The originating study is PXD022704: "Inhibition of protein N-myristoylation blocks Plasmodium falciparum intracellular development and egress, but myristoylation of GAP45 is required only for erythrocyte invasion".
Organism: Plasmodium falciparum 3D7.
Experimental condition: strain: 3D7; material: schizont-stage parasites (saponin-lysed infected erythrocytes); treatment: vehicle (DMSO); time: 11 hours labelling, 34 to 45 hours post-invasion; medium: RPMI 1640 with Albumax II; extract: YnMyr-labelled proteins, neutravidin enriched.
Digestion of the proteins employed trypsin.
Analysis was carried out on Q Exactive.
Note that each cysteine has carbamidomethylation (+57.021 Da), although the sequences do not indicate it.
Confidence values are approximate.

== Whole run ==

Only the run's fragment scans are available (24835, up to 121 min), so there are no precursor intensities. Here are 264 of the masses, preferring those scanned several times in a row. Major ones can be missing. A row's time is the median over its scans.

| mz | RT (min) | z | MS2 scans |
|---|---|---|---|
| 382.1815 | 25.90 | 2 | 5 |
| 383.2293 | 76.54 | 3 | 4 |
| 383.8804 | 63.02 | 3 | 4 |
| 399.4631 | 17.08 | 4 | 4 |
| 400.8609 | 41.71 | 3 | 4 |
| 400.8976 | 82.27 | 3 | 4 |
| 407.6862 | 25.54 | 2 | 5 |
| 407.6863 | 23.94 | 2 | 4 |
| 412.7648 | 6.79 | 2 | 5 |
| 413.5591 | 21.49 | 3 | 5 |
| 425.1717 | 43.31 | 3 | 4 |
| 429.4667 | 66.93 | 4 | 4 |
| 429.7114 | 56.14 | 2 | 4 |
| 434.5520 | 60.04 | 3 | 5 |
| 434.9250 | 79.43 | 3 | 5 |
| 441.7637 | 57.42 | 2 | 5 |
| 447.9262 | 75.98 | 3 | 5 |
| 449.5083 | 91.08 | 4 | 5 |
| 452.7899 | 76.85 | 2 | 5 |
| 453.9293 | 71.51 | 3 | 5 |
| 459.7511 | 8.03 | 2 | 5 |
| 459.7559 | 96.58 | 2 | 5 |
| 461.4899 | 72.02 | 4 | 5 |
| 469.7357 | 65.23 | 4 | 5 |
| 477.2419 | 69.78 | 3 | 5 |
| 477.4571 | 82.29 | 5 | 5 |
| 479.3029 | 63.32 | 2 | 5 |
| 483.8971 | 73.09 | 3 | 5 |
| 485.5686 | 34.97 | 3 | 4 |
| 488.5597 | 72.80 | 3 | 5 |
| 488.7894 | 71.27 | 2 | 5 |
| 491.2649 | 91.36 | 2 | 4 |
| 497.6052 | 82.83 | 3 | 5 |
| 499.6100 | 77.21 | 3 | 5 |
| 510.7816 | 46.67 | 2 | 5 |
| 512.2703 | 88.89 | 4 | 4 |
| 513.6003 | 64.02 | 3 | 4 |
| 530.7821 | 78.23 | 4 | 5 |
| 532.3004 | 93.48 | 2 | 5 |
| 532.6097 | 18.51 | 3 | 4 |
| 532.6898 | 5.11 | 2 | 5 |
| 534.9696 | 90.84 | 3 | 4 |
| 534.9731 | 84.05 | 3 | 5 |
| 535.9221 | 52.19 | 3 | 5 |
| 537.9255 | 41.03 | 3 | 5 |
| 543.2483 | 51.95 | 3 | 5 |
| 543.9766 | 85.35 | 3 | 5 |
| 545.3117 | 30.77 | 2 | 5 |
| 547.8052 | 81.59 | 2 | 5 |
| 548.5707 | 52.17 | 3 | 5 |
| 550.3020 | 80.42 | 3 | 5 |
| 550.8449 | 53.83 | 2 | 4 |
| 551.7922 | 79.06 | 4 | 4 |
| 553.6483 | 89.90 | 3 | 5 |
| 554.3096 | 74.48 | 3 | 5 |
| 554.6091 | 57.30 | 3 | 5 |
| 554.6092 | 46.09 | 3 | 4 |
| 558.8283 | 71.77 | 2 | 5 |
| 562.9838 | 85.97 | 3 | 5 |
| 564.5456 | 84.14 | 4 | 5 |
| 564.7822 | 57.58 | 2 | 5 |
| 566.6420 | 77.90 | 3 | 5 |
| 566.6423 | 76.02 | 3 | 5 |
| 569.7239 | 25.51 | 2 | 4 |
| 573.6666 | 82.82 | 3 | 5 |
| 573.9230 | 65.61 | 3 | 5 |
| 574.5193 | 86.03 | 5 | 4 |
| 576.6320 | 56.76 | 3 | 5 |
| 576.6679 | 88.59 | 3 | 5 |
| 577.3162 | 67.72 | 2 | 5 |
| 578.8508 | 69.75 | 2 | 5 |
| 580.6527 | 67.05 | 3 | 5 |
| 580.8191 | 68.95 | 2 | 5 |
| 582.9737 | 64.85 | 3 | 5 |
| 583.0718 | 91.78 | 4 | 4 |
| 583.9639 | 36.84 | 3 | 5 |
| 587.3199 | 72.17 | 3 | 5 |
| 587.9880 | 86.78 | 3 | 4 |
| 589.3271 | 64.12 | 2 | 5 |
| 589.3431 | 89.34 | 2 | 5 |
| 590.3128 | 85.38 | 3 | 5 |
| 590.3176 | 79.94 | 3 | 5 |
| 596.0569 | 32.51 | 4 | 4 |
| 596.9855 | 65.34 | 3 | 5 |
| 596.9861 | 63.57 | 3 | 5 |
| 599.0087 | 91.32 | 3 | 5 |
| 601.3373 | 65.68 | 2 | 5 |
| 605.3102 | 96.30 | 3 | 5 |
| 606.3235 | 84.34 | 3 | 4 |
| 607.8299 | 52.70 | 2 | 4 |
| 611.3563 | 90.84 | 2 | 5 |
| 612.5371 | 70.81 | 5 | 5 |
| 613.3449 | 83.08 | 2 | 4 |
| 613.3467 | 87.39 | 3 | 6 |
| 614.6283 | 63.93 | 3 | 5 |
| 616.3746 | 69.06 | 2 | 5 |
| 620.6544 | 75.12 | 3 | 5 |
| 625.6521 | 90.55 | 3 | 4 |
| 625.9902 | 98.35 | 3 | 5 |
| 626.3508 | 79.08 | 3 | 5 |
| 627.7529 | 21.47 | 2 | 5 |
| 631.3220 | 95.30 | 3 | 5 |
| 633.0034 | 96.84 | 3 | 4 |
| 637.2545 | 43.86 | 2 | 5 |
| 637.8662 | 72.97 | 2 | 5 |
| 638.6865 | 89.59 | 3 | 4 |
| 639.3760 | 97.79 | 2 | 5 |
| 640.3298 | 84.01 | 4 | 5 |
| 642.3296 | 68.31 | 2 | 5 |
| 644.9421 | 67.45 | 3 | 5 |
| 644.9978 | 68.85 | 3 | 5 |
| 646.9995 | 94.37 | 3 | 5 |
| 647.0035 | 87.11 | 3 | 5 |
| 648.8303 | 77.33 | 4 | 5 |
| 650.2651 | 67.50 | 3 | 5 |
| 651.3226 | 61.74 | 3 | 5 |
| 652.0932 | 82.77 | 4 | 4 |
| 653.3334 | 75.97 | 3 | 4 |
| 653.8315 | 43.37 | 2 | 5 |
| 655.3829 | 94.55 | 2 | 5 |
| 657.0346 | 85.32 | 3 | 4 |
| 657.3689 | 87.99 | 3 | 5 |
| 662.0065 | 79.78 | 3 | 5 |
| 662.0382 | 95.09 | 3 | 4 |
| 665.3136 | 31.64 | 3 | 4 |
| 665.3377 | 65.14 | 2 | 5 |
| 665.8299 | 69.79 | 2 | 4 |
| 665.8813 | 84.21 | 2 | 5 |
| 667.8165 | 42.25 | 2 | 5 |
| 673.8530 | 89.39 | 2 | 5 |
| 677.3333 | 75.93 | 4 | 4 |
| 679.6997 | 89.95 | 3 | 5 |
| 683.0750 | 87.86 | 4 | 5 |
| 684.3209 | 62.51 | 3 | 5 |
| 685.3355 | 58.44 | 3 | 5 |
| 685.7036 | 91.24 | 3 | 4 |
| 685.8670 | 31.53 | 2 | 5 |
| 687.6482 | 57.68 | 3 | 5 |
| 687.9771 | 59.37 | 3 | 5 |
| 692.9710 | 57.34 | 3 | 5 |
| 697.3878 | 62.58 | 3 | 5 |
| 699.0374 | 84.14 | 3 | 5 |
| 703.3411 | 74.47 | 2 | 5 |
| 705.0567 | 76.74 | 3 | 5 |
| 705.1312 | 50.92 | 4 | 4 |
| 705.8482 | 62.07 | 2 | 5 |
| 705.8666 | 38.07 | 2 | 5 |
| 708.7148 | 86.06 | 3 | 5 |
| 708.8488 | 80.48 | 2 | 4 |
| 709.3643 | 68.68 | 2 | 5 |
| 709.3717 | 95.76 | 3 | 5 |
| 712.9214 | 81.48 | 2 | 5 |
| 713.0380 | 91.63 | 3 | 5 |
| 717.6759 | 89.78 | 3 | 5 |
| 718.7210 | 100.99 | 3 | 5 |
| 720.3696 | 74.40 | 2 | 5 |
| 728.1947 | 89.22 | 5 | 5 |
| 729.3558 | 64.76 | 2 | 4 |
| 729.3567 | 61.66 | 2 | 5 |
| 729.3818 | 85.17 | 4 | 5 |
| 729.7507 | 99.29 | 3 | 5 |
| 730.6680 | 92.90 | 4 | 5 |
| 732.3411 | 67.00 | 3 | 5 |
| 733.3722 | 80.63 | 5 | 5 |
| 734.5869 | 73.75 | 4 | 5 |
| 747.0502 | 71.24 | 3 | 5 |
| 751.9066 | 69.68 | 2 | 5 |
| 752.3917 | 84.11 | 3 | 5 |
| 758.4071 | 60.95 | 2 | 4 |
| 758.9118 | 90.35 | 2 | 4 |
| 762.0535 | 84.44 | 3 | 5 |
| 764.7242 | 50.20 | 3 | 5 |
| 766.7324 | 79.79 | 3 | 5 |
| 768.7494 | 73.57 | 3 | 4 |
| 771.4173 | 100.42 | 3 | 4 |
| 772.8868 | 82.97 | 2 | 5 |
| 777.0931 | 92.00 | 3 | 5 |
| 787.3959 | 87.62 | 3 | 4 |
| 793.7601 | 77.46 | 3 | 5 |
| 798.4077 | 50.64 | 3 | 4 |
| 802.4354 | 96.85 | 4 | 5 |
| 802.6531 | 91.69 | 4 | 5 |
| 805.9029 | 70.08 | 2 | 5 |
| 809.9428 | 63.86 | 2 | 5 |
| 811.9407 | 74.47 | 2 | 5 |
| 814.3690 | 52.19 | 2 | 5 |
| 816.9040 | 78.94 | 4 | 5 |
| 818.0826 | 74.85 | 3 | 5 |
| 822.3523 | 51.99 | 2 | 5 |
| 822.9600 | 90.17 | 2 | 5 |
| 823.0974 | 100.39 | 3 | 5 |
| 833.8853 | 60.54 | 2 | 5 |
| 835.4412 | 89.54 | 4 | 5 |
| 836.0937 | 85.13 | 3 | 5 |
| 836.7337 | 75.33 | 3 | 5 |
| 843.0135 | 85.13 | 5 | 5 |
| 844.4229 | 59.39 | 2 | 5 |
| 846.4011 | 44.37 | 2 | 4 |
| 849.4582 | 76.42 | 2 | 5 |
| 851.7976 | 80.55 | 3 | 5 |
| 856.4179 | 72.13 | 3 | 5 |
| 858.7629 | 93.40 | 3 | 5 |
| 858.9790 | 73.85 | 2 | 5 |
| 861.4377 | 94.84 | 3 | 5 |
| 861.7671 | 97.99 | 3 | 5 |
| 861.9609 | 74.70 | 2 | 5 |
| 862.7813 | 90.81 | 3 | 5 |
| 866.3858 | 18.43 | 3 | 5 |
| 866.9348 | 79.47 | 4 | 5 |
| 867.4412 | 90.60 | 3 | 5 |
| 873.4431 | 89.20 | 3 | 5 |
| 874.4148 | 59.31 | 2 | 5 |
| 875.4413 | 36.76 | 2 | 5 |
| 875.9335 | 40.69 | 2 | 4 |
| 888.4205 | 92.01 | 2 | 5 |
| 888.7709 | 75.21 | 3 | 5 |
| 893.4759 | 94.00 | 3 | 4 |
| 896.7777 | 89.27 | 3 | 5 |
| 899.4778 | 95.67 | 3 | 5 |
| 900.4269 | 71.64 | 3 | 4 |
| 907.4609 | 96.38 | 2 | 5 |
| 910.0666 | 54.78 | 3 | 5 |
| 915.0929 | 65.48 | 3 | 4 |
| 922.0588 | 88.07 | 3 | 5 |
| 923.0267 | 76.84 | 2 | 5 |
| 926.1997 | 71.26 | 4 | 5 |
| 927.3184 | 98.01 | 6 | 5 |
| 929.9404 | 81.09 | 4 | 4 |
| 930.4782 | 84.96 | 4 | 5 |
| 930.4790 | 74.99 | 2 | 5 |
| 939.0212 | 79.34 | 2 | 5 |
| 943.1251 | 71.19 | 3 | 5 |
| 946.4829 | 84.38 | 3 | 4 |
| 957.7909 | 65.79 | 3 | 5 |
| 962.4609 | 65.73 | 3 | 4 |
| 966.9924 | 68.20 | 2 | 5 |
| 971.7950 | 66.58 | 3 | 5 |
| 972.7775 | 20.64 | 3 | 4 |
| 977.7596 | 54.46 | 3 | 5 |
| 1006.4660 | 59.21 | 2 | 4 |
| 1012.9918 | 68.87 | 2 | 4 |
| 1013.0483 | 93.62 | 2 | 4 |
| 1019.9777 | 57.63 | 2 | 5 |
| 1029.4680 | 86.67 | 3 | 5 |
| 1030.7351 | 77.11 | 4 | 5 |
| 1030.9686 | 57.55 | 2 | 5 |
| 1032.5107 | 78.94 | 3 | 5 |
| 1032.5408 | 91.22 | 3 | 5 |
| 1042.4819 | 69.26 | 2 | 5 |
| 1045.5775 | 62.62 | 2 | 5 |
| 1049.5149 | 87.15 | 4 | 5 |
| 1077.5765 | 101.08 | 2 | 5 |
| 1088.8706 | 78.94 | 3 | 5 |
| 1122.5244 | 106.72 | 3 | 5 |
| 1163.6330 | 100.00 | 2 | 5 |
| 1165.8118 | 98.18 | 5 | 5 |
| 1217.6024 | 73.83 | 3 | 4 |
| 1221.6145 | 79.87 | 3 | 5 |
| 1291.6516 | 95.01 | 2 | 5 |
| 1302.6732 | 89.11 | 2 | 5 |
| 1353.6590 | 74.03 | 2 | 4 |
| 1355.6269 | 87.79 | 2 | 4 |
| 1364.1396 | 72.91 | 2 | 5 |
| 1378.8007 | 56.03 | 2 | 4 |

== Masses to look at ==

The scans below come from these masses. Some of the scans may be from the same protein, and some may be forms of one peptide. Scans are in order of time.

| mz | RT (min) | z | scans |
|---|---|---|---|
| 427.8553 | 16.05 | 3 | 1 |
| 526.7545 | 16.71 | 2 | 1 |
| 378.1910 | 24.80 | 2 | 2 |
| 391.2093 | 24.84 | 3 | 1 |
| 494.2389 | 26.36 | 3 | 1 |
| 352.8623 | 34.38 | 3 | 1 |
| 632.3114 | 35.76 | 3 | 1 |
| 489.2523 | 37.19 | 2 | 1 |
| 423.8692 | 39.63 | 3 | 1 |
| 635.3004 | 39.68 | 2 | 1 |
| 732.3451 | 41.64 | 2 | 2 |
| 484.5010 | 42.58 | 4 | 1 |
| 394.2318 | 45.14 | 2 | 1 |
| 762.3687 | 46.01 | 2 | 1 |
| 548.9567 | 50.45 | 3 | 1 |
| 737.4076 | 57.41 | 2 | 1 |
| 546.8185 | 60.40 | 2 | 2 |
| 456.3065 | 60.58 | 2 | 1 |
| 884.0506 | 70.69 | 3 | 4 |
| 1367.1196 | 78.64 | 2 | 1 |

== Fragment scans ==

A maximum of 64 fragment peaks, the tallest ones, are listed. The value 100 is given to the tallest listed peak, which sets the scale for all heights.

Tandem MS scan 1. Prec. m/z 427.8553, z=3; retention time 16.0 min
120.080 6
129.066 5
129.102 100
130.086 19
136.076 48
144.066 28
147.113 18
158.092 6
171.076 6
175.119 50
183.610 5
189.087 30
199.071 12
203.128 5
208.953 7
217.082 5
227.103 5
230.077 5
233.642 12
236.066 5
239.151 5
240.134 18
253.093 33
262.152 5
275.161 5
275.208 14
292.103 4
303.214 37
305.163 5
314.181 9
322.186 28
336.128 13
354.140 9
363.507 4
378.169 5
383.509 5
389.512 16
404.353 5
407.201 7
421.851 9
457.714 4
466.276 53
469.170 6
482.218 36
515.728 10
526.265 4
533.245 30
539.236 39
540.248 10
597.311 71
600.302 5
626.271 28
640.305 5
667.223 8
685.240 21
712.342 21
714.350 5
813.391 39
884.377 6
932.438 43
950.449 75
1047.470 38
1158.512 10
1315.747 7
Peptide matches:
1) DTDHTDMYKR - 0.99
From: Uncharacterized protein (PF3D7_1434400, Q8ILC0)
Fragment matches:
120.080 6 none
129.066 5 none
129.102 100 none
130.086 19 none
136.076 48 Imm-Y
144.066 28 none
147.113 18 none
158.092 6 y1-NH3
171.076 6 none
175.119 50 y1
183.610 5 none
189.087 30 a2
199.071 12 b2-H2O
203.128 5 none
208.953 7 none
217.082 5 b2
227.103 5 none
230.077 5 none
233.642 12 y3^2
236.066 5 none
239.151 5 none
240.134 18 none
253.093 33 internal-DH
262.152 5 none
275.161 5 none
275.208 14 none
292.103 4 none
303.214 37 y2
305.163 5 none
314.181 9 none
322.186 28 none
336.128 13 internal-TDH-H2O
354.140 9 internal-TDH
363.507 4 none
378.169 5 none
383.509 5 none
389.512 16 y9^3
404.353 5 none
407.201 7 y6^2
421.851 9 precursor-H2O^3
457.714 4 none
466.276 53 y3
469.170 6 b4
482.218 36 none
515.728 10 none
526.265 4 none
533.245 30 y8^2
539.236 39 none
540.248 10 none
597.311 71 y4
600.302 5 none
626.271 28 none
640.305 5 none
667.223 8 b6-H2O
685.240 21 b6
712.342 21 y5
714.350 5 none
813.391 39 y6
884.377 6 none
932.438 43 y7-H2O
950.449 75 y7
1047.470 38 y8-H2O
1158.512 10 none
1315.747 7 none

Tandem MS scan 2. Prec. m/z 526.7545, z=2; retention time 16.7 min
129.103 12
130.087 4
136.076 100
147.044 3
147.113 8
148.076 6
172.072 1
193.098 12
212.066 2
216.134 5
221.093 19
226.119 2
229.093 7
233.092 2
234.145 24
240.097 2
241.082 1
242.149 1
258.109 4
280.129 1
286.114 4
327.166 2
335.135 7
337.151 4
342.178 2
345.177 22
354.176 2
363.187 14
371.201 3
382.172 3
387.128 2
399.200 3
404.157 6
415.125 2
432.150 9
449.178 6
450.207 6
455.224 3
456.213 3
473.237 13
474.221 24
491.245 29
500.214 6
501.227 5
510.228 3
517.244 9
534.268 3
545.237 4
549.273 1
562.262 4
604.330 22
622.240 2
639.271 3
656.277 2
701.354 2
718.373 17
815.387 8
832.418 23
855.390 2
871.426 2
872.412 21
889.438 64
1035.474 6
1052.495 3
Peptide matches:
1) YGNNIQESK - 0.99
From: Uncharacterized protein (PF3D7_1434400, Q8ILC0)
Fragment matches:
129.103 12 y1-H2O
130.087 4 y1-NH3
136.076 100 Imm-Y
147.044 3 none
147.113 8 y1
148.076 6 none
172.072 1 internal-GN
193.098 12 a2
212.066 2 none
216.134 5 y2-H2O
221.093 19 b2
226.119 2 none
229.093 7 internal-NN
233.092 2 none
234.145 24 y2
240.097 2 internal-QE-H2O
241.082 1 none
242.149 1 internal-IQ
258.109 4 internal-QE
280.129 1 none
286.114 4 internal-GNN
327.166 2 none
335.135 7 b3
337.151 4 none
342.178 2 internal-NNI
345.177 22 y3-H2O
354.176 2 none
363.187 14 y3
371.201 3 none
382.172 3 none
387.128 2 none
399.200 3 internal-GNNI
404.157 6 none
415.125 2 none
432.150 9 b4-NH3
449.178 6 b4
450.207 6 none
455.224 3 none
456.213 3 none
473.237 13 y4-H2O
474.221 24 y4-NH3
491.245 29 y4
500.214 6 none
501.227 5 none
510.228 3 none
517.244 9 none
534.268 3 a5
545.237 4 b5-NH3
549.273 1 none
562.262 4 b5
604.330 22 y5
622.240 2 none
639.271 3 none
656.277 2 none
701.354 2 y6-NH3
718.373 17 y6
815.387 8 y7-NH3
832.418 23 y7
855.390 2 none
871.426 2 y8-H2O
872.412 21 y8-NH3
889.438 64 y8
1035.474 6 none
1052.495 3 precursor

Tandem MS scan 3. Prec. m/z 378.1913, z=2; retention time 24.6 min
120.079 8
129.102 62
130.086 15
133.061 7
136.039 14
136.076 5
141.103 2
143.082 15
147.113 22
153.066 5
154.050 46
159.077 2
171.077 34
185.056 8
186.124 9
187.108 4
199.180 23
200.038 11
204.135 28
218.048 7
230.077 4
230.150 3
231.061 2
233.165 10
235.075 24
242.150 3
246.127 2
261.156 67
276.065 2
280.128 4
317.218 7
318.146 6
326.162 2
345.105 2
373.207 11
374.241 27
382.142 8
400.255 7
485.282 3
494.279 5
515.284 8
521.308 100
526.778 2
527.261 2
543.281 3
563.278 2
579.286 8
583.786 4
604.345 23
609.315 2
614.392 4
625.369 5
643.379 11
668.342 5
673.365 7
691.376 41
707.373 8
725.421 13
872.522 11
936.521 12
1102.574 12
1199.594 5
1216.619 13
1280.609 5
Peptide matches:
1) SM(ox)FLGGK - 0.99
From: Uncharacterized protein (PF3D7_1434400, Q8ILC0)
Fragment matches:
120.079 8 Imm-F
129.102 62 y1-H2O
130.086 15 y1-NH3
133.061 7 none
136.039 14 none
136.076 5 none
141.103 2 none
143.082 15 none
147.113 22 y1
153.066 5 none
154.050 46 none
159.077 2 none
171.077 34 b2-CH4SO
185.056 8 none
186.124 9 y2-H2O
187.108 4 y2-NH3
199.180 23 none
200.038 11 none
204.135 28 y2
218.048 7 none
230.077 4 none
230.150 3 none
231.061 2 none
233.165 10 none
235.075 24 b2
242.150 3 none
246.127 2 none
261.156 67 y3
276.065 2 none
280.128 4 none
317.218 7 none
318.146 6 b3-CH4SO
326.162 2 y6-NH3^2
345.105 2 none
373.207 11 none
374.241 27 y4
382.142 8 b3
400.255 7 none
485.282 3 none
494.279 5 none
515.284 8 none
521.308 100 y5
526.778 2 none
527.261 2 none
543.281 3 none
563.278 2 none
579.286 8 none
583.786 4 none
604.345 23 y6-CH4SO
609.315 2 none
614.392 4 none
625.369 5 none
643.379 11 none
668.342 5 y6
673.365 7 none
691.376 41 none
707.373 8 none
725.421 13 none
872.522 11 none
936.521 12 none
1102.574 12 none
1199.594 5 none
1216.619 13 none
1280.609 5 none
Looks chimeric with: LINDDTKKDM(ox)LGK, charge 4, m/z 377.45; its peaks: 317.218 = y3; 707.373 = y6; 936.521 = y8; 1280.609 = y11

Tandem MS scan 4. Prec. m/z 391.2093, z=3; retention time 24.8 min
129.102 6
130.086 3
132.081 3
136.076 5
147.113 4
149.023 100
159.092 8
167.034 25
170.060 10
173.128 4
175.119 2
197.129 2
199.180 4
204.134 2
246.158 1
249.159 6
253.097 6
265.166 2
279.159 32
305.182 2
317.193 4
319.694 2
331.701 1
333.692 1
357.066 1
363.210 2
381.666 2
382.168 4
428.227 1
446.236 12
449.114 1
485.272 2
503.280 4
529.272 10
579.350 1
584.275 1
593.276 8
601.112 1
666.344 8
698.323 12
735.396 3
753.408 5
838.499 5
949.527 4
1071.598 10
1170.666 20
Peptide matches: no peptide assigned

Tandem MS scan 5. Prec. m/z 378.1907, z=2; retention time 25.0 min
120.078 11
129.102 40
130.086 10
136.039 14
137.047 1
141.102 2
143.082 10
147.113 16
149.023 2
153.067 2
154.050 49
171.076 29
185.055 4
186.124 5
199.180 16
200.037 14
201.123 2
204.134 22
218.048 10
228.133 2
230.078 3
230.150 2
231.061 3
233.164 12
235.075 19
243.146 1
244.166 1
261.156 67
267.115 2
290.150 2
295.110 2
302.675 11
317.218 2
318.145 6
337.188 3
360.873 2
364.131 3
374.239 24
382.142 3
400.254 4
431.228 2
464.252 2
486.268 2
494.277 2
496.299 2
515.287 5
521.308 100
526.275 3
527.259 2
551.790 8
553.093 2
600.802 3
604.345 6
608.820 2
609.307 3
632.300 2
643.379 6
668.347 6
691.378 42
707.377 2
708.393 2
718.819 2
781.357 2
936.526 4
The same precursor as scan 3 and at about the same time. Recurring here: scan 3's b2, b3, y1, y2, y3, y4, y5 and y6.
Peptide matches:
1) SM(ox)FLGGK - 0.99
From: Uncharacterized protein (PF3D7_1434400, Q8ILC0)
Fragment matches:
120.078 11 Imm-F
129.102 40 y1-H2O
130.086 10 y1-NH3
136.039 14 none
137.047 1 none
141.102 2 none
143.082 10 none
147.113 16 y1
149.023 2 none
153.067 2 none
154.050 49 none
171.076 29 b2-CH4SO
185.055 4 none
186.124 5 y2-H2O
199.180 16 none
200.037 14 none
201.123 2 none
204.134 22 y2
218.048 10 none
228.133 2 internal-LGG
230.078 3 none
230.150 2 none
231.061 3 none
233.164 12 none
235.075 19 b2
243.146 1 y3-H2O
244.166 1 none
261.156 67 y3
267.115 2 internal-M(ox)F-CO
290.150 2 none
295.110 2 internal-M(ox)F
302.675 11 none
317.218 2 none
318.145 6 b3-CH4SO
337.188 3 none
360.873 2 none
364.131 3 b3-H2O
374.239 24 y4
382.142 3 b3
400.254 4 none
431.228 2 b4-CH4SO
464.252 2 none
486.268 2 none
494.277 2 none
496.299 2 none
515.287 5 none
521.308 100 y5
526.275 3 none
527.259 2 none
551.790 8 none
553.093 2 none
600.802 3 none
604.345 6 y6-CH4SO
608.820 2 none
609.307 3 none
632.300 2 none
643.379 6 none
668.347 6 y6
691.378 42 none
707.377 2 none
708.393 2 none
718.819 2 none
781.357 2 none
936.526 4 none

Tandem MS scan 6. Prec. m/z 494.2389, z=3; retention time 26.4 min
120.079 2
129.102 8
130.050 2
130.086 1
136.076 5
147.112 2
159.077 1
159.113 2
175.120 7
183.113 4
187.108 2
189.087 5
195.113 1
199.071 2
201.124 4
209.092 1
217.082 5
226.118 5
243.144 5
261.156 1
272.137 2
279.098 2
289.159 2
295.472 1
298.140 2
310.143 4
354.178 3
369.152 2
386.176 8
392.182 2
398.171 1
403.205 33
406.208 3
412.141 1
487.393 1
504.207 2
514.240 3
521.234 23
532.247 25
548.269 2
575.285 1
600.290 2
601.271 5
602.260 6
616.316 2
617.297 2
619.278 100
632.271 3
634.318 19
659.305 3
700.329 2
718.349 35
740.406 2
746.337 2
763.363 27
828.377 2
Peptide matches:
1) NKYDIEVSENNR - 0.99
From: Uncharacterized protein (PF3D7_0704300, A0A143ZVW7)
Fragment matches:
120.079 2 none
129.102 8 none
130.050 2 none
130.086 1 none
136.076 5 Imm-Y
147.112 2 none
159.077 1 none
159.113 2 internal-VS-CO
175.120 7 y1
183.113 4 none
187.108 2 internal-VS
189.087 5 internal-SE-CO
195.113 1 none
199.071 2 internal-SE-H2O
201.124 4 none
209.092 1 none
217.082 5 internal-SE
226.118 5 b2-NH3
243.144 5 b2
261.156 1 none
272.137 2 y2-NH3
279.098 2 internal-YD
289.159 2 y2
295.472 1 none
298.140 2 none
310.143 4 y5^2
354.178 3 none
369.152 2 none
386.176 8 y3-NH3
392.182 2 internal-YDI
398.171 1 none
403.205 33 y3
406.208 3 b3
412.141 1 none
487.393 1 none
504.207 2 b4-NH3
514.240 3 y4-H2O
521.234 23 b4
532.247 25 y4
548.269 2 none
575.285 1 none
600.290 2 none
601.271 5 y5-H2O
602.260 6 none
616.316 2 b5-H2O
617.297 2 b5-NH3
619.278 100 y5
632.271 3 none
634.318 19 b5
659.305 3 none
700.329 2 none
718.349 35 y6
740.406 2 none
746.337 2 b6-NH3
763.363 27 b6
828.377 2 none

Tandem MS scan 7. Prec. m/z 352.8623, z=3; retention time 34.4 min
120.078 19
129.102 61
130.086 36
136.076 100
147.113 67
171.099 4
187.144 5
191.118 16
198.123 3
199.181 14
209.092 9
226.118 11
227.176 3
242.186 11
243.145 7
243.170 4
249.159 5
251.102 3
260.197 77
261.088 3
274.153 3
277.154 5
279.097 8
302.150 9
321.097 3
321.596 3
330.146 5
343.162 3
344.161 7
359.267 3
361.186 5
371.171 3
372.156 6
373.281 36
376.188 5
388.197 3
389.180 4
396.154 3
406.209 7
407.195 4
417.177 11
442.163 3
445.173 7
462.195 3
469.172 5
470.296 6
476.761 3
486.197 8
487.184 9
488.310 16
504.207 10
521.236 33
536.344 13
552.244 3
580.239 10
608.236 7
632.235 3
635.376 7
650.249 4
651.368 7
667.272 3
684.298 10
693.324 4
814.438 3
Peptide matches:
1) NKYDYLLK - 0.98
From: Ras-related protein Rab-18 (PF3D7_0807300, Q7K6B0)
Fragment matches:
120.078 19 none
129.102 61 y1-H2O
130.086 36 y1-NH3
136.076 100 Imm-Y
147.113 67 y1
171.099 4 none
187.144 5 y3^2
191.118 16 none
198.123 3 none
199.181 14 internal-LL-CO
209.092 9 none
226.118 11 b2-NH3
227.176 3 internal-LL
242.186 11 y2-H2O
243.145 7 b2
243.170 4 y2-NH3
249.159 5 internal-YL-CO
251.102 3 internal-YD-CO
260.197 77 y2
261.088 3 none
274.153 3 none
277.154 5 internal-YL
279.097 8 internal-YD
302.150 9 none
321.097 3 none
321.596 3 none
330.146 5 none
343.162 3 none
344.161 7 none
359.267 3 none
361.186 5 none
371.171 3 none
372.156 6 none
373.281 36 y3
376.188 5 none
388.197 3 b3-H2O
389.180 4 b3-NH3
396.154 3 none
406.209 7 b3
407.195 4 internal-KYD
417.177 11 none
442.163 3 internal-YDY
445.173 7 none
462.195 3 none
469.172 5 none
470.296 6 none
476.761 3 none
486.197 8 none
487.184 9 none
488.310 16 none
504.207 10 b4-NH3
521.236 33 b4
536.344 13 y4
552.244 3 none
580.239 10 none
608.236 7 none
632.235 3 none
635.376 7 none
650.249 4 none
651.368 7 y5
667.272 3 b5-NH3
684.298 10 b5
693.324 4 none
814.438 3 y6

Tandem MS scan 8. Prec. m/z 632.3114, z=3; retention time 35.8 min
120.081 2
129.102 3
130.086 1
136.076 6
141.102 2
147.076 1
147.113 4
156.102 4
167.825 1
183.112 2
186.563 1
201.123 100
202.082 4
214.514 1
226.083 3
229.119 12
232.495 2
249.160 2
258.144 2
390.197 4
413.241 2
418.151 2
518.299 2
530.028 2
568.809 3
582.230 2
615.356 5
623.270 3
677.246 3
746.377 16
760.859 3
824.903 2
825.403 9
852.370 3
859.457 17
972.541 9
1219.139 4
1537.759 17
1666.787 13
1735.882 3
Peptide matches:
1) DIENSSNYIINNKNEK - 0.98
From: Uncharacterized protein (PF3D7_1434400, Q8ILC0)
Fragment matches:
120.081 2 none
129.102 3 y1-H2O
130.086 1 y1-NH3
136.076 6 Imm-Y
141.102 2 none
147.076 1 none
147.113 4 y1
156.102 4 none
167.825 1 none
183.112 2 none
186.563 1 none
201.123 100 a2
202.082 4 internal-NS
214.514 1 none
226.083 3 none
229.119 12 b2
232.495 2 none
249.160 2 none
258.144 2 y2-H2O
390.197 4 y3
413.241 2 none
418.151 2 none
518.299 2 y4
530.028 2 none
568.809 3 none
582.230 2 none
615.356 5 none
623.270 3 none
677.246 3 none
746.377 16 y6
760.859 3 y13-NH3^2
824.903 2 y14-H2O^2
825.403 9 y14-NH3^2
852.370 3 none
859.457 17 y7
972.541 9 y8
1219.139 4 none
1537.759 17 y13
1666.787 13 y14
1735.882 3 none

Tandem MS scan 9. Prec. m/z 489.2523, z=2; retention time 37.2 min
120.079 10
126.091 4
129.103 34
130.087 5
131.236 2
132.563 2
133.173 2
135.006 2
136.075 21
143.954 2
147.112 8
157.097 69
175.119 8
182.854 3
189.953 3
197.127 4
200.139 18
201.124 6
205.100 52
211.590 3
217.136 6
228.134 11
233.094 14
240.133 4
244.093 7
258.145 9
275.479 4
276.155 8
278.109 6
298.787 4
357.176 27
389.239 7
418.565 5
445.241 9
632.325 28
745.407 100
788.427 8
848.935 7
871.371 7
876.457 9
Peptide matches:
1) TMLNEIEK - 0.99
From: Antigen 332, DBL-like protein (PF3D7_1149000, Q8IHN4)
Fragment matches:
120.079 10 none
126.091 4 none
129.103 34 y1-H2O
130.087 5 y1-NH3
131.236 2 none
132.563 2 none
133.173 2 none
135.006 2 none
136.075 21 none
143.954 2 none
147.112 8 y1
157.097 69 none
175.119 8 none
182.854 3 none
189.953 3 none
197.127 4 none
200.139 18 internal-LN-CO
201.124 6 none
205.100 52 a2
211.590 3 none
217.136 6 none
228.134 11 internal-LN
233.094 14 b2
240.133 4 none
244.093 7 internal-NE
258.145 9 y2-H2O
275.479 4 none
276.155 8 y2
278.109 6 none
298.787 4 none
357.176 27 internal-LNE
389.239 7 y3
418.565 5 none
445.241 9 none
632.325 28 y5
745.407 100 y6
788.427 8 none
848.935 7 none
871.371 7 none
876.457 9 none

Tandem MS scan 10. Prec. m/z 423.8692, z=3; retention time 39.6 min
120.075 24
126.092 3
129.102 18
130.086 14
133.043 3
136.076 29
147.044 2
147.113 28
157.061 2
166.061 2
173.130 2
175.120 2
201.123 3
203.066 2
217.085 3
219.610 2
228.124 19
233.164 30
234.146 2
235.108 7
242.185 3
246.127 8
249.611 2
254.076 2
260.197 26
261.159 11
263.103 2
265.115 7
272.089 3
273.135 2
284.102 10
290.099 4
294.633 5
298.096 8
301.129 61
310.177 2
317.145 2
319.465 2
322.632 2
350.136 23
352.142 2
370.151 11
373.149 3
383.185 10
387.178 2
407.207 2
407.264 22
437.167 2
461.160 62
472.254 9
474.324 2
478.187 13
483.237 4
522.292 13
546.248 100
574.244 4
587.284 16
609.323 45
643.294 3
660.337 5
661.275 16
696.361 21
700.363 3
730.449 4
Peptide matches:
1) YHCISSDFLK - 0.99
From: Uncharacterized protein (PF3D7_1434400, Q8ILC0)
Fragment matches:
120.075 24 none
126.092 3 none
129.102 18 y1-H2O
130.086 14 y1-NH3
133.043 3 Imm-C(cam)
136.076 29 Imm-Y
147.044 2 none
147.113 28 y1
157.061 2 none
166.061 2 none
173.130 2 internal-IS-CO
175.120 2 none
201.123 3 internal-IS
203.066 2 internal-SD
217.085 3 none
219.610 2 none
228.124 19 none
233.164 30 internal-FL-CO
234.146 2 none
235.108 7 internal-DF-CO
242.185 3 y2-H2O
246.127 8 none
249.611 2 none
254.076 2 none
260.197 26 y2
261.159 11 internal-FL
263.103 2 internal-DF
265.115 7 none
272.089 3 internal-SSD-H2O
273.135 2 a2
284.102 10 none
290.099 4 internal-SSD
294.633 5 none
298.096 8 internal-HC
301.129 61 b2
310.177 2 none
317.145 2 none
319.465 2 none
322.632 2 none
350.136 23 internal-SDF
352.142 2 none
370.151 11 none
373.149 3 none
383.185 10 none
387.178 2 none
407.207 2 none
407.264 22 y3
437.167 2 internal-SSDF
461.160 62 b3
472.254 9 none
474.324 2 none
478.187 13 none
483.237 4 none
522.292 13 y4
546.248 100 a4
574.244 4 b4
587.284 16 none
609.323 45 y5
643.294 3 none
660.337 5 none
661.275 16 b5
696.361 21 y6
700.363 3 none
730.449 4 none

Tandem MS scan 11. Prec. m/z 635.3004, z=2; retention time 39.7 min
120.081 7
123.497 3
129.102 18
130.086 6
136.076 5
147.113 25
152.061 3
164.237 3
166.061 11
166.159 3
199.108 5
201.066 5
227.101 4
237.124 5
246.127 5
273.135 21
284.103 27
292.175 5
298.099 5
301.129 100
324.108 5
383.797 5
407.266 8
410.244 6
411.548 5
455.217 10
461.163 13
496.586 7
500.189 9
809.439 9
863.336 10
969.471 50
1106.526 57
The same neutral mass as scan 10, in a different charge state and at about the same time. Recurring here: scan 10's b2, b3, y1 and y3.
Peptide matches:
1) YHCISSDFLK - 0.99
From: Uncharacterized protein (PF3D7_1434400, Q8ILC0)
Fragment matches:
120.081 7 Imm-F
123.497 3 none
129.102 18 y1-H2O
130.086 6 y1-NH3
136.076 5 Imm-Y
147.113 25 y1
152.061 3 none
164.237 3 none
166.061 11 none
166.159 3 none
199.108 5 none
201.066 5 none
227.101 4 none
237.124 5 none
246.127 5 none
273.135 21 a2
284.103 27 none
292.175 5 none
298.099 5 internal-HC
301.129 100 b2
324.108 5 none
383.797 5 none
407.266 8 y3
410.244 6 none
411.548 5 none
455.217 10 none
461.163 13 b3
496.586 7 none
500.189 9 none
809.439 9 y7
863.336 10 b7
969.471 50 y8
1106.526 57 y9

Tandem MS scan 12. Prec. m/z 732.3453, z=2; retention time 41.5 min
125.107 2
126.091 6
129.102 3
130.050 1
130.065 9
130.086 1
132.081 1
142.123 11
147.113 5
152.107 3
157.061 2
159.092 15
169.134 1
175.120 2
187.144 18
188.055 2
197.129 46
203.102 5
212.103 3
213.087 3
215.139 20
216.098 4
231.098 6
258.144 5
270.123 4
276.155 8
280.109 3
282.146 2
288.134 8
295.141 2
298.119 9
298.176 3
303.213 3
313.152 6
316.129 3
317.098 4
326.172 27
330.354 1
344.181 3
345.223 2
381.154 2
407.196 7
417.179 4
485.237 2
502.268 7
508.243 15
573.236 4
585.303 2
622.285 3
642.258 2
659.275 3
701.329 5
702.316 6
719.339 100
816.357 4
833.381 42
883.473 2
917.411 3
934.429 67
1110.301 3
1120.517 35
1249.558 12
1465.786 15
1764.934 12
Peptide matches: no confident match

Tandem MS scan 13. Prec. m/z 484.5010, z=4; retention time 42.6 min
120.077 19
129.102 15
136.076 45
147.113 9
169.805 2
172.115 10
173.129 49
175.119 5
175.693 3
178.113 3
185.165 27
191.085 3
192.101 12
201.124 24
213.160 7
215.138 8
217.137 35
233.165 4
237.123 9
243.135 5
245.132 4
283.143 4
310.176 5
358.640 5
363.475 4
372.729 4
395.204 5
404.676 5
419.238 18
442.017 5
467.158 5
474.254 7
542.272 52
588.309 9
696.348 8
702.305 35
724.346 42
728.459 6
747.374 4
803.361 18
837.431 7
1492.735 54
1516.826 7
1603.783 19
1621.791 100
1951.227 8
Peptide matches:
1) ISIETSEIDRDKEPFR - 0.99
From: Antigen 332, DBL-like protein (PF3D7_1149000, Q8IHN4)
Fragment matches:
120.077 19 none
129.102 15 none
136.076 45 none
147.113 9 none
169.805 2 none
172.115 10 none
173.129 49 a2
175.119 5 y1
175.693 3 none
178.113 3 none
185.165 27 none
191.085 3 none
192.101 12 none
201.124 24 b2
213.160 7 none
215.138 8 internal-IE-CO
217.137 35 none
233.165 4 none
237.123 9 none
243.135 5 internal-IE
245.132 4 none
283.143 4 none
310.176 5 none
358.640 5 none
363.475 4 none
372.729 4 none
395.204 5 none
404.676 5 none
419.238 18 y3
442.017 5 none
467.158 5 none
474.254 7 y7^2
542.272 52 none
588.309 9 y9^2
696.348 8 y11^2
702.305 35 none
724.346 42 none
728.459 6 none
747.374 4 none
803.361 18 none
837.431 7 none
1492.735 54 y12
1516.826 7 none
1603.783 19 y13-H2O
1621.791 100 y13
1951.227 8 none

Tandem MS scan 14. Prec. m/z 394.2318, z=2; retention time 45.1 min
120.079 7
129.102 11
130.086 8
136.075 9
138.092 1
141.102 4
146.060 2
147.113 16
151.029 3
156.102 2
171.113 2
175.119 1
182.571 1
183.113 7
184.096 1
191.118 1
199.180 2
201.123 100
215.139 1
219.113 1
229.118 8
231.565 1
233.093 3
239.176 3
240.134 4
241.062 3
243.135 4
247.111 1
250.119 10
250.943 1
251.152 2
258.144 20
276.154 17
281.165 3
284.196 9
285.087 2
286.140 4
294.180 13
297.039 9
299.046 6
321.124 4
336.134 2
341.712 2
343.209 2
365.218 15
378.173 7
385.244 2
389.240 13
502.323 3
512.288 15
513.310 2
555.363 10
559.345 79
Peptide matches:
1) DLGLIEK - 0.80
2) another sequence or form - 0.20
From: Antigen 332, DBL-like protein (PF3D7_1149000, Q8IHN4), if the peptide is right
Fragment matches:
120.079 7 none
129.102 11 y1-H2O
130.086 8 y1-NH3
136.075 9 none
138.092 1 none
141.102 4 none
146.060 2 none
147.113 16 y1
151.029 3 none
156.102 2 none
171.113 2 internal-LG
175.119 1 none
182.571 1 none
183.113 7 none
184.096 1 none
191.118 1 none
199.180 2 none
201.123 100 a2
215.139 1 internal-IE-CO
219.113 1 none
229.118 8 b2
231.565 1 none
233.093 3 none
239.176 3 none
240.134 4 none
241.062 3 none
243.135 4 internal-IE
247.111 1 none
250.119 10 none
250.943 1 none
251.152 2 none
258.144 20 a3
276.154 17 y2
281.165 3 none
284.196 9 internal-LGL
285.087 2 none
286.140 4 b3
294.180 13 none
297.039 9 none
299.046 6 none
321.124 4 none
336.134 2 none
341.712 2 none
343.209 2 none
365.218 15 none
378.173 7 none
385.244 2 none
389.240 13 y3
502.323 3 y4
512.288 15 none
513.310 2 none
555.363 10 none
559.345 79 y5

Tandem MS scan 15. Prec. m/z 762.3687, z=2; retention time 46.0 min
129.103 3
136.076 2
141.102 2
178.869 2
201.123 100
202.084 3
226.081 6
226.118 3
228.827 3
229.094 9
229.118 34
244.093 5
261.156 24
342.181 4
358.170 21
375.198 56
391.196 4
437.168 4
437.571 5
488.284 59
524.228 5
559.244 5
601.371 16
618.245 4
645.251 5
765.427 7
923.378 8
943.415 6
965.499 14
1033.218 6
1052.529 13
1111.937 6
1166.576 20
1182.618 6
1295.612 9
Relative to scan 8, this peptide measures about 371.19 Da lighter. The peaks in common include that scan's b2. Moved by the same mass: scan 8's y13 to 1166.576 (y10 here), y14 to 1295.612 (y11 here).
Peptide matches:
1) DIENSSNYIINNK - 0.99
From: Uncharacterized protein (PF3D7_1434400, Q8ILC0)
Fragment matches:
129.103 3 y1-H2O
136.076 2 Imm-Y
141.102 2 none
178.869 2 none
201.123 100 a2
202.084 3 internal-NS
226.081 6 internal-EN-H2O
226.118 3 none
228.827 3 none
229.094 9 internal-NN
229.118 34 b2
244.093 5 internal-EN
261.156 24 y2
342.181 4 none
358.170 21 y3-NH3
375.198 56 y3
391.196 4 internal-NYI
437.168 4 none
437.571 5 none
488.284 59 y4
524.228 5 none
559.244 5 b5
601.371 16 y5
618.245 4 none
645.251 5 none
765.427 7 none
923.378 8 b8
943.415 6 none
965.499 14 y8
1033.218 6 none
1052.529 13 y9
1111.937 6 none
1166.576 20 y10
1182.618 6 none
1295.612 9 y11

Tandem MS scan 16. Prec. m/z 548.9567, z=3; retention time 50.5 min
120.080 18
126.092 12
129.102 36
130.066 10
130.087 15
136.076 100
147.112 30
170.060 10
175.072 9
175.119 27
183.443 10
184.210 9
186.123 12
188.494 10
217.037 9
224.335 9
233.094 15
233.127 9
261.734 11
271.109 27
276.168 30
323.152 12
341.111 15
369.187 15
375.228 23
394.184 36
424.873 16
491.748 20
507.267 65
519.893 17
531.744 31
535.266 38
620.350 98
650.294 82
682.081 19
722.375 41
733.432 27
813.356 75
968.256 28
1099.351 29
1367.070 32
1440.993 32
Peptide matches:
1) NAHAIILVYDCTVR - 0.99
From: Ras-related protein Rab-18 (PF3D7_0807300, Q7K6B0)
Fragment matches:
120.080 18 none
126.092 12 none
129.102 36 none
130.066 10 none
130.087 15 none
136.076 100 Imm-Y
147.112 30 none
170.060 10 none
175.072 9 none
175.119 27 y1
183.443 10 none
184.210 9 none
186.123 12 none
188.494 10 none
217.037 9 none
224.335 9 none
233.094 15 none
233.127 9 none
261.734 11 none
271.109 27 none
276.168 30 none
323.152 12 none
341.111 15 none
369.187 15 none
375.228 23 none
394.184 36 b4
424.873 16 none
491.748 20 none
507.267 65 b5
519.893 17 none
531.744 31 none
535.266 38 y4
620.350 98 b6
650.294 82 y5
682.081 19 none
722.375 41 none
733.432 27 b7
813.356 75 y6
968.256 28 none
1099.351 29 none
1367.070 32 none
1440.993 32 none

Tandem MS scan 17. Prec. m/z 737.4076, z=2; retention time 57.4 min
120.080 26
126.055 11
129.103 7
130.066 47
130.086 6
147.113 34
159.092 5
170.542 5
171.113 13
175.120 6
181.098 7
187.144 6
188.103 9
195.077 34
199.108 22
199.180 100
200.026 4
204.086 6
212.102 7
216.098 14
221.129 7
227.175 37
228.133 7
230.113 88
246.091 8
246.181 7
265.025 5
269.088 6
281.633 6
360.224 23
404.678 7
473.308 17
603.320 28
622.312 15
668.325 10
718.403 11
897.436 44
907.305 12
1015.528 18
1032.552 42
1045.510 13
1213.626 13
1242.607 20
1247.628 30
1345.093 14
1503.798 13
Peptide matches:
1) LINTSNINMLNVK - 0.99
From: Uncharacterized protein (PF3D7_0704300, A0A143ZVW7)
Fragment matches:
120.080 26 none
126.055 11 none
129.103 7 y1-H2O
130.066 47 none
130.086 6 y1-NH3
147.113 34 y1
159.092 5 none
170.542 5 none
171.113 13 none
175.120 6 none
181.098 7 none
187.144 6 none
188.103 9 none
195.077 34 none
199.108 22 none
199.180 100 a2
200.026 4 none
204.086 6 none
212.102 7 none
216.098 14 none
221.129 7 none
227.175 37 b2
228.133 7 none
230.113 88 none
246.091 8 none
246.181 7 y2
265.025 5 none
269.088 6 none
281.633 6 none
360.224 23 y3
404.678 7 none
473.308 17 y4
603.320 28 none
622.312 15 none
668.325 10 none
718.403 11 none
897.436 44 none
907.305 12 none
1015.528 18 y9-NH3
1032.552 42 y9
1045.510 13 none
1213.626 13 none
1242.607 20 none
1247.628 30 none
1345.093 14 none
1503.798 13 none

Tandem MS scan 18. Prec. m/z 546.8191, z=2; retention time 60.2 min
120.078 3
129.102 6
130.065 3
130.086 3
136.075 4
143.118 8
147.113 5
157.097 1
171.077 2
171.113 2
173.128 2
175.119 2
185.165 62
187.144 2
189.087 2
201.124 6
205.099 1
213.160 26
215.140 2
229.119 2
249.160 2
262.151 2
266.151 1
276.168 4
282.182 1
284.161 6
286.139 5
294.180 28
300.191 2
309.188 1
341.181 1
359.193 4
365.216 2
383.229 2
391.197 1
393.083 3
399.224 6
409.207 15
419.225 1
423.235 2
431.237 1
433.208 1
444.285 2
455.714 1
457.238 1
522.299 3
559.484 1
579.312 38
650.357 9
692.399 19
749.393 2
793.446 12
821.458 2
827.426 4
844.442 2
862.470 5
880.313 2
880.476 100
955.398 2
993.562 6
Peptide matches:
1) VLSTIGIDFK - 0.99
From: Ras-related protein Rab-18 (PF3D7_0807300, Q7K6B0)
Fragment matches:
120.078 3 none
129.102 6 y1-H2O
130.065 3 none
130.086 3 y1-NH3
136.075 4 none
143.118 8 internal-IG-CO
147.113 5 y1
157.097 1 none
171.077 2 internal-ST-H2O
171.113 2 internal-IG
173.128 2 internal-LS-CO
175.119 2 none
185.165 62 a2
187.144 2 internal-TI-CO
189.087 2 internal-ST
201.124 6 internal-LS
205.099 1 none
213.160 26 b2
215.140 2 internal-TI
229.119 2 internal-ID
249.160 2 none
262.151 2 none
266.151 1 none
276.168 4 y2-H2O
282.182 1 b3-H2O
284.161 6 none
286.139 5 internal-GID
294.180 28 y2
300.191 2 b3
309.188 1 none
341.181 1 none
359.193 4 internal-STIG
365.216 2 none
383.229 2 b4-H2O
391.197 1 y3-H2O
393.083 3 none
399.224 6 internal-IGID
409.207 15 y3
419.225 1 none
423.235 2 none
431.237 1 none
433.208 1 internal-GIDF
444.285 2 none
455.714 1 none
457.238 1 none
522.299 3 none
559.484 1 none
579.312 38 y5
650.357 9 none
692.399 19 y6
749.393 2 none
793.446 12 y7
821.458 2 none
827.426 4 none
844.442 2 none
862.470 5 y8-H2O
880.313 2 none
880.476 100 y8
955.398 2 none
993.562 6 y9

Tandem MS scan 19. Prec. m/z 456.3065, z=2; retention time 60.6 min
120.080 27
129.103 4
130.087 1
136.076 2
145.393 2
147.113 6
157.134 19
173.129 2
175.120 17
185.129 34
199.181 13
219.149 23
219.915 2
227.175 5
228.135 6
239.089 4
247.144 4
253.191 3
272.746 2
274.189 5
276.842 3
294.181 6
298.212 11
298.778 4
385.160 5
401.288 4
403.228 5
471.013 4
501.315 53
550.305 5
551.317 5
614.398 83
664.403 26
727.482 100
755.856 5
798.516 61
Peptide matches:
1) IAILNIVR - 0.99
From: t-SNARE coiled-coil homology domain-containing protein (PF3D7_1427300, Q8ILJ1)
Fragment matches:
120.080 27 none
129.103 4 none
130.087 1 none
136.076 2 none
145.393 2 none
147.113 6 none
157.134 19 a2
173.129 2 none
175.120 17 y1
185.129 34 b2
199.181 13 internal-IL-CO
219.149 23 none
219.915 2 none
227.175 5 internal-IL
228.135 6 internal-LN
239.089 4 none
247.144 4 none
253.191 3 none
272.746 2 none
274.189 5 y2
276.842 3 none
294.181 6 none
298.212 11 b3
298.778 4 none
385.160 5 none
401.288 4 none
403.228 5 none
471.013 4 none
501.315 53 y4
550.305 5 none
551.317 5 none
614.398 83 y5
664.403 26 none
727.482 100 y6
755.856 5 none
798.516 61 y7

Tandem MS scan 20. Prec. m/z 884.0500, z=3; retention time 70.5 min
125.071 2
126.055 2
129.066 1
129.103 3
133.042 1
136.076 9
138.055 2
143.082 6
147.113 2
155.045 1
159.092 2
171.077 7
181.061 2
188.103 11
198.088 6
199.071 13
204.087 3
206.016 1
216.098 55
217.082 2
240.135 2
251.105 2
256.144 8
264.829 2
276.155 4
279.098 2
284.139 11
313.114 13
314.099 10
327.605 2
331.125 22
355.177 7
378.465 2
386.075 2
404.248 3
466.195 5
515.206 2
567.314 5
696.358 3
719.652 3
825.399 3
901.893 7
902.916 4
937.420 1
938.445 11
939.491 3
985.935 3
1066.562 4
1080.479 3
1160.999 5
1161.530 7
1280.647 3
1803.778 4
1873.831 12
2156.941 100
Peptide matches:
1) NTDYPWACSCDTLQLEEYKEK - 0.99
From: Uncharacterized protein (PF3D7_1434400, Q8ILC0)
Fragment matches:
125.071 2 none
126.055 2 none
129.066 1 none
129.103 3 y1-H2O
133.042 1 Imm-C(cam)
136.076 9 Imm-Y
138.055 2 none
143.082 6 none
147.113 2 y1
155.045 1 none
159.092 2 Imm-W
171.077 7 none
181.061 2 none
188.103 11 a2
198.088 6 b2-H2O
199.071 13 b2-NH3
204.087 3 none
206.016 1 none
216.098 55 b2
217.082 2 internal-TD
240.135 2 none
251.105 2 none
256.144 8 internal-PW-CO
264.829 2 none
276.155 4 y2
279.098 2 internal-DY
284.139 11 internal-PW
313.114 13 b3-H2O
314.099 10 b3-NH3
327.605 2 none
331.125 22 b3
355.177 7 internal-PWA
378.465 2 none
386.075 2 none
404.248 3 y3
466.195 5 none
515.206 2 internal-PWAC
567.314 5 y4
696.358 3 y5
719.652 3 none
825.399 3 y6
901.893 7 y14^2
902.916 4 none
937.420 1 y15^2
938.445 11 none
939.491 3 none
985.935 3 none
1066.562 4 none
1080.479 3 none
1160.999 5 none
1161.530 7 none
1280.647 3 none
1803.778 4 none
1873.831 12 y15
2156.941 100 none

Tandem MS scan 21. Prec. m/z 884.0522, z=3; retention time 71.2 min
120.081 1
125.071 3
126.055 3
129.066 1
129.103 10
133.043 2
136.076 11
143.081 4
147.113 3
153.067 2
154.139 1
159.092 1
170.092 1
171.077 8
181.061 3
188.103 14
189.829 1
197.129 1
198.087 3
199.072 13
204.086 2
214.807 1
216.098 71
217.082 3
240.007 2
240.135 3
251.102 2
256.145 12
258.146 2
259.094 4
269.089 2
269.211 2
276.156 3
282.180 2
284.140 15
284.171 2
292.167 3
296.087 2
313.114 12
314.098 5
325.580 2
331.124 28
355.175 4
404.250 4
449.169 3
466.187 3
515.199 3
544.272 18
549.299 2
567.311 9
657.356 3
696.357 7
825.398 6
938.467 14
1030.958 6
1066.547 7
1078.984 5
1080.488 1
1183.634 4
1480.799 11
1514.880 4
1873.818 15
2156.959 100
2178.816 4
Same precursor as scan 20. Shared peaks include that scan's b3, y1, y2, y3, y4, y5, y6 and y15.
Peptide matches:
1) NTDYPWACSCDTLQLEEYKEK - 0.99
From: Uncharacterized protein (PF3D7_1434400, Q8ILC0)
Fragment matches:
120.081 1 none
125.071 3 none
126.055 3 none
129.066 1 none
129.103 10 y1-H2O
133.043 2 Imm-C(cam)
136.076 11 Imm-Y
143.081 4 none
147.113 3 y1
153.067 2 none
154.139 1 none
159.092 1 Imm-W
170.092 1 none
171.077 8 none
181.061 3 none
188.103 14 a2
189.829 1 none
197.129 1 none
198.087 3 b2-H2O
199.072 13 b2-NH3
204.086 2 none
214.807 1 none
216.098 71 b2
217.082 3 internal-TD
240.007 2 none
240.135 3 none
251.102 2 none
256.145 12 internal-PW-CO
258.146 2 y2-H2O
259.094 4 internal-EE
269.089 2 none
269.211 2 none
276.156 3 y2
282.180 2 none
284.140 15 internal-PW
284.171 2 none
292.167 3 internal-YK
296.087 2 none
313.114 12 b3-H2O
314.098 5 b3-NH3
325.580 2 none
331.124 28 b3
355.175 4 internal-PWA
404.250 4 y3
449.169 3 none
466.187 3 none
515.199 3 none
544.272 18 none
549.299 2 y4-H2O
567.311 9 y4
657.356 3 none
696.357 7 y5
825.398 6 y6
938.467 14 none
1030.958 6 none
1066.547 7 y8
1078.984 5 y17^2
1080.488 1 none
1183.634 4 none
1480.799 11 none
1514.880 4 none
1873.818 15 y15
2156.959 100 y17
2178.816 4 none

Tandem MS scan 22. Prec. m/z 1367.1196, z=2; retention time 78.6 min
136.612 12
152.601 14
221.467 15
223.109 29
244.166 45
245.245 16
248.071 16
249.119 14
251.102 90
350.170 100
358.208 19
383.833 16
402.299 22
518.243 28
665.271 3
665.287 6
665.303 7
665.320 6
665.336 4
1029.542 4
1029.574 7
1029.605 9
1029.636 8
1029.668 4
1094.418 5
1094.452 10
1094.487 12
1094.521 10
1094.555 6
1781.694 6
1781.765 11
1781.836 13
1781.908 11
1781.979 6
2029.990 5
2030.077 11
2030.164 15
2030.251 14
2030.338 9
Peptide matches:
1) SYVLCSNQLDMSIQNSDLFCNPK - 0.90
From: Uncharacterized protein (PF3D7_1434400, Q8ILC0)
Fragment matches:
136.612 12 none
152.601 14 none
221.467 15 none
223.109 29 a2
244.166 45 y2
245.245 16 none
248.071 16 internal-CS
249.119 14 none
251.102 90 b2
350.170 100 b3
358.208 19 y3
383.833 16 none
402.299 22 none
518.243 28 y4
665.271 3 none
665.287 6 none
665.303 7 y5
665.320 6 none
665.336 4 none
1029.542 4 none
1029.574 7 none
1029.605 9 none
1029.636 8 none
1029.668 4 none
1094.418 5 none
1094.452 10 none
1094.487 12 y9
1094.521 10 none
1094.555 6 none
1781.694 6 none
1781.765 11 none
1781.836 13 y15
1781.908 11 none
1781.979 6 none
2029.990 5 none
2030.077 11 none
2030.164 15 none
2030.251 14 none
2030.338 9 none

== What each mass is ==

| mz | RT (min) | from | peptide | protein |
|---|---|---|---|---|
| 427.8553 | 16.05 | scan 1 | DTDHTDMYKR | Uncharacterized protein (Q8ILC0) |
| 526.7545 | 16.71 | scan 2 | YGNNIQESK | Uncharacterized protein (Q8ILC0) |
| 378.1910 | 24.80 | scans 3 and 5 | SM(ox)FLGGK | Uncharacterized protein (Q8ILC0) |
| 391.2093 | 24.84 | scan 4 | unknown | - |
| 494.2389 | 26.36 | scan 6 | NKYDIEVSENNR | Uncharacterized protein (A0A143ZVW7) |
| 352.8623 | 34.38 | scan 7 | NKYDYLLK | Ras-related protein Rab-18 (Q7K6B0) |
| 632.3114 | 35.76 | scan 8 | DIENSSNYIINNKNEK | Uncharacterized protein (Q8ILC0) |
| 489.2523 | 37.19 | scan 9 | TMLNEIEK | Antigen 332, DBL-like protein (Q8IHN4) |
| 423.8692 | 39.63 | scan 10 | YHCISSDFLK | Uncharacterized protein (Q8ILC0) |
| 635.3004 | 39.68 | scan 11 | YHCISSDFLK | Uncharacterized protein (Q8ILC0) |
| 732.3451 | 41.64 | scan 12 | unknown | - |
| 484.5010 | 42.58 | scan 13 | ISIETSEIDRDKEPFR | Antigen 332, DBL-like protein (Q8IHN4) |
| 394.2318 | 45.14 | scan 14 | DLGLIEK (uncertain) | Antigen 332, DBL-like protein (Q8IHN4), if the peptide is right |
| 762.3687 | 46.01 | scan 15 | DIENSSNYIINNK | Uncharacterized protein (Q8ILC0) |
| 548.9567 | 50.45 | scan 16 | NAHAIILVYDCTVR | Ras-related protein Rab-18 (Q7K6B0) |
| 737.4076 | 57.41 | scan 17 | LINTSNINMLNVK | Uncharacterized protein (A0A143ZVW7) |
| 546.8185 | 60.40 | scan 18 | VLSTIGIDFK | Ras-related protein Rab-18 (Q7K6B0) |
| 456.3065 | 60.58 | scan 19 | IAILNIVR | t-SNARE coiled-coil homology domain-containing protein (Q8ILJ1) |
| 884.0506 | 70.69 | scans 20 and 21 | NTDYPWACSCDTLQLEEYKEK | Uncharacterized protein (Q8ILC0) |
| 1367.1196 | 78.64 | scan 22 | SYVLCSNQLDMSIQNSDLFCNPK | Uncharacterized protein (Q8ILC0) |

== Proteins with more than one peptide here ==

- Scans 1, 2, 3, 5, 8, 10, 11, 15, 20, 21 and 22: 8 peptides of Uncharacterized protein (PF3D7_1434400, Q8ILC0). These scans cover residues 60-79, 99-114, 133-141, 190-196, 219-239 and 242-264 of its 285 residues.
- Scans 6 and 17: 2 peptides of Uncharacterized protein (PF3D7_0704300, A0A143ZVW7). These scans cover residues 4-15 and 239-251 of its 1852 residues.
- Scans 7, 16 and 18: 3 peptides of Ras-related protein Rab-18 (PF3D7_0807300, Q7K6B0). These scans cover residues 5-12, 39-48 and 82-95 of its 201 residues.
- Scans 9 and 13: 2 peptides of Antigen 332, DBL-like protein (PF3D7_1149000, Q8IHN4). These scans cover residues 117-124 and 436-451 of its 6093 residues. Scan 14 may belong here too.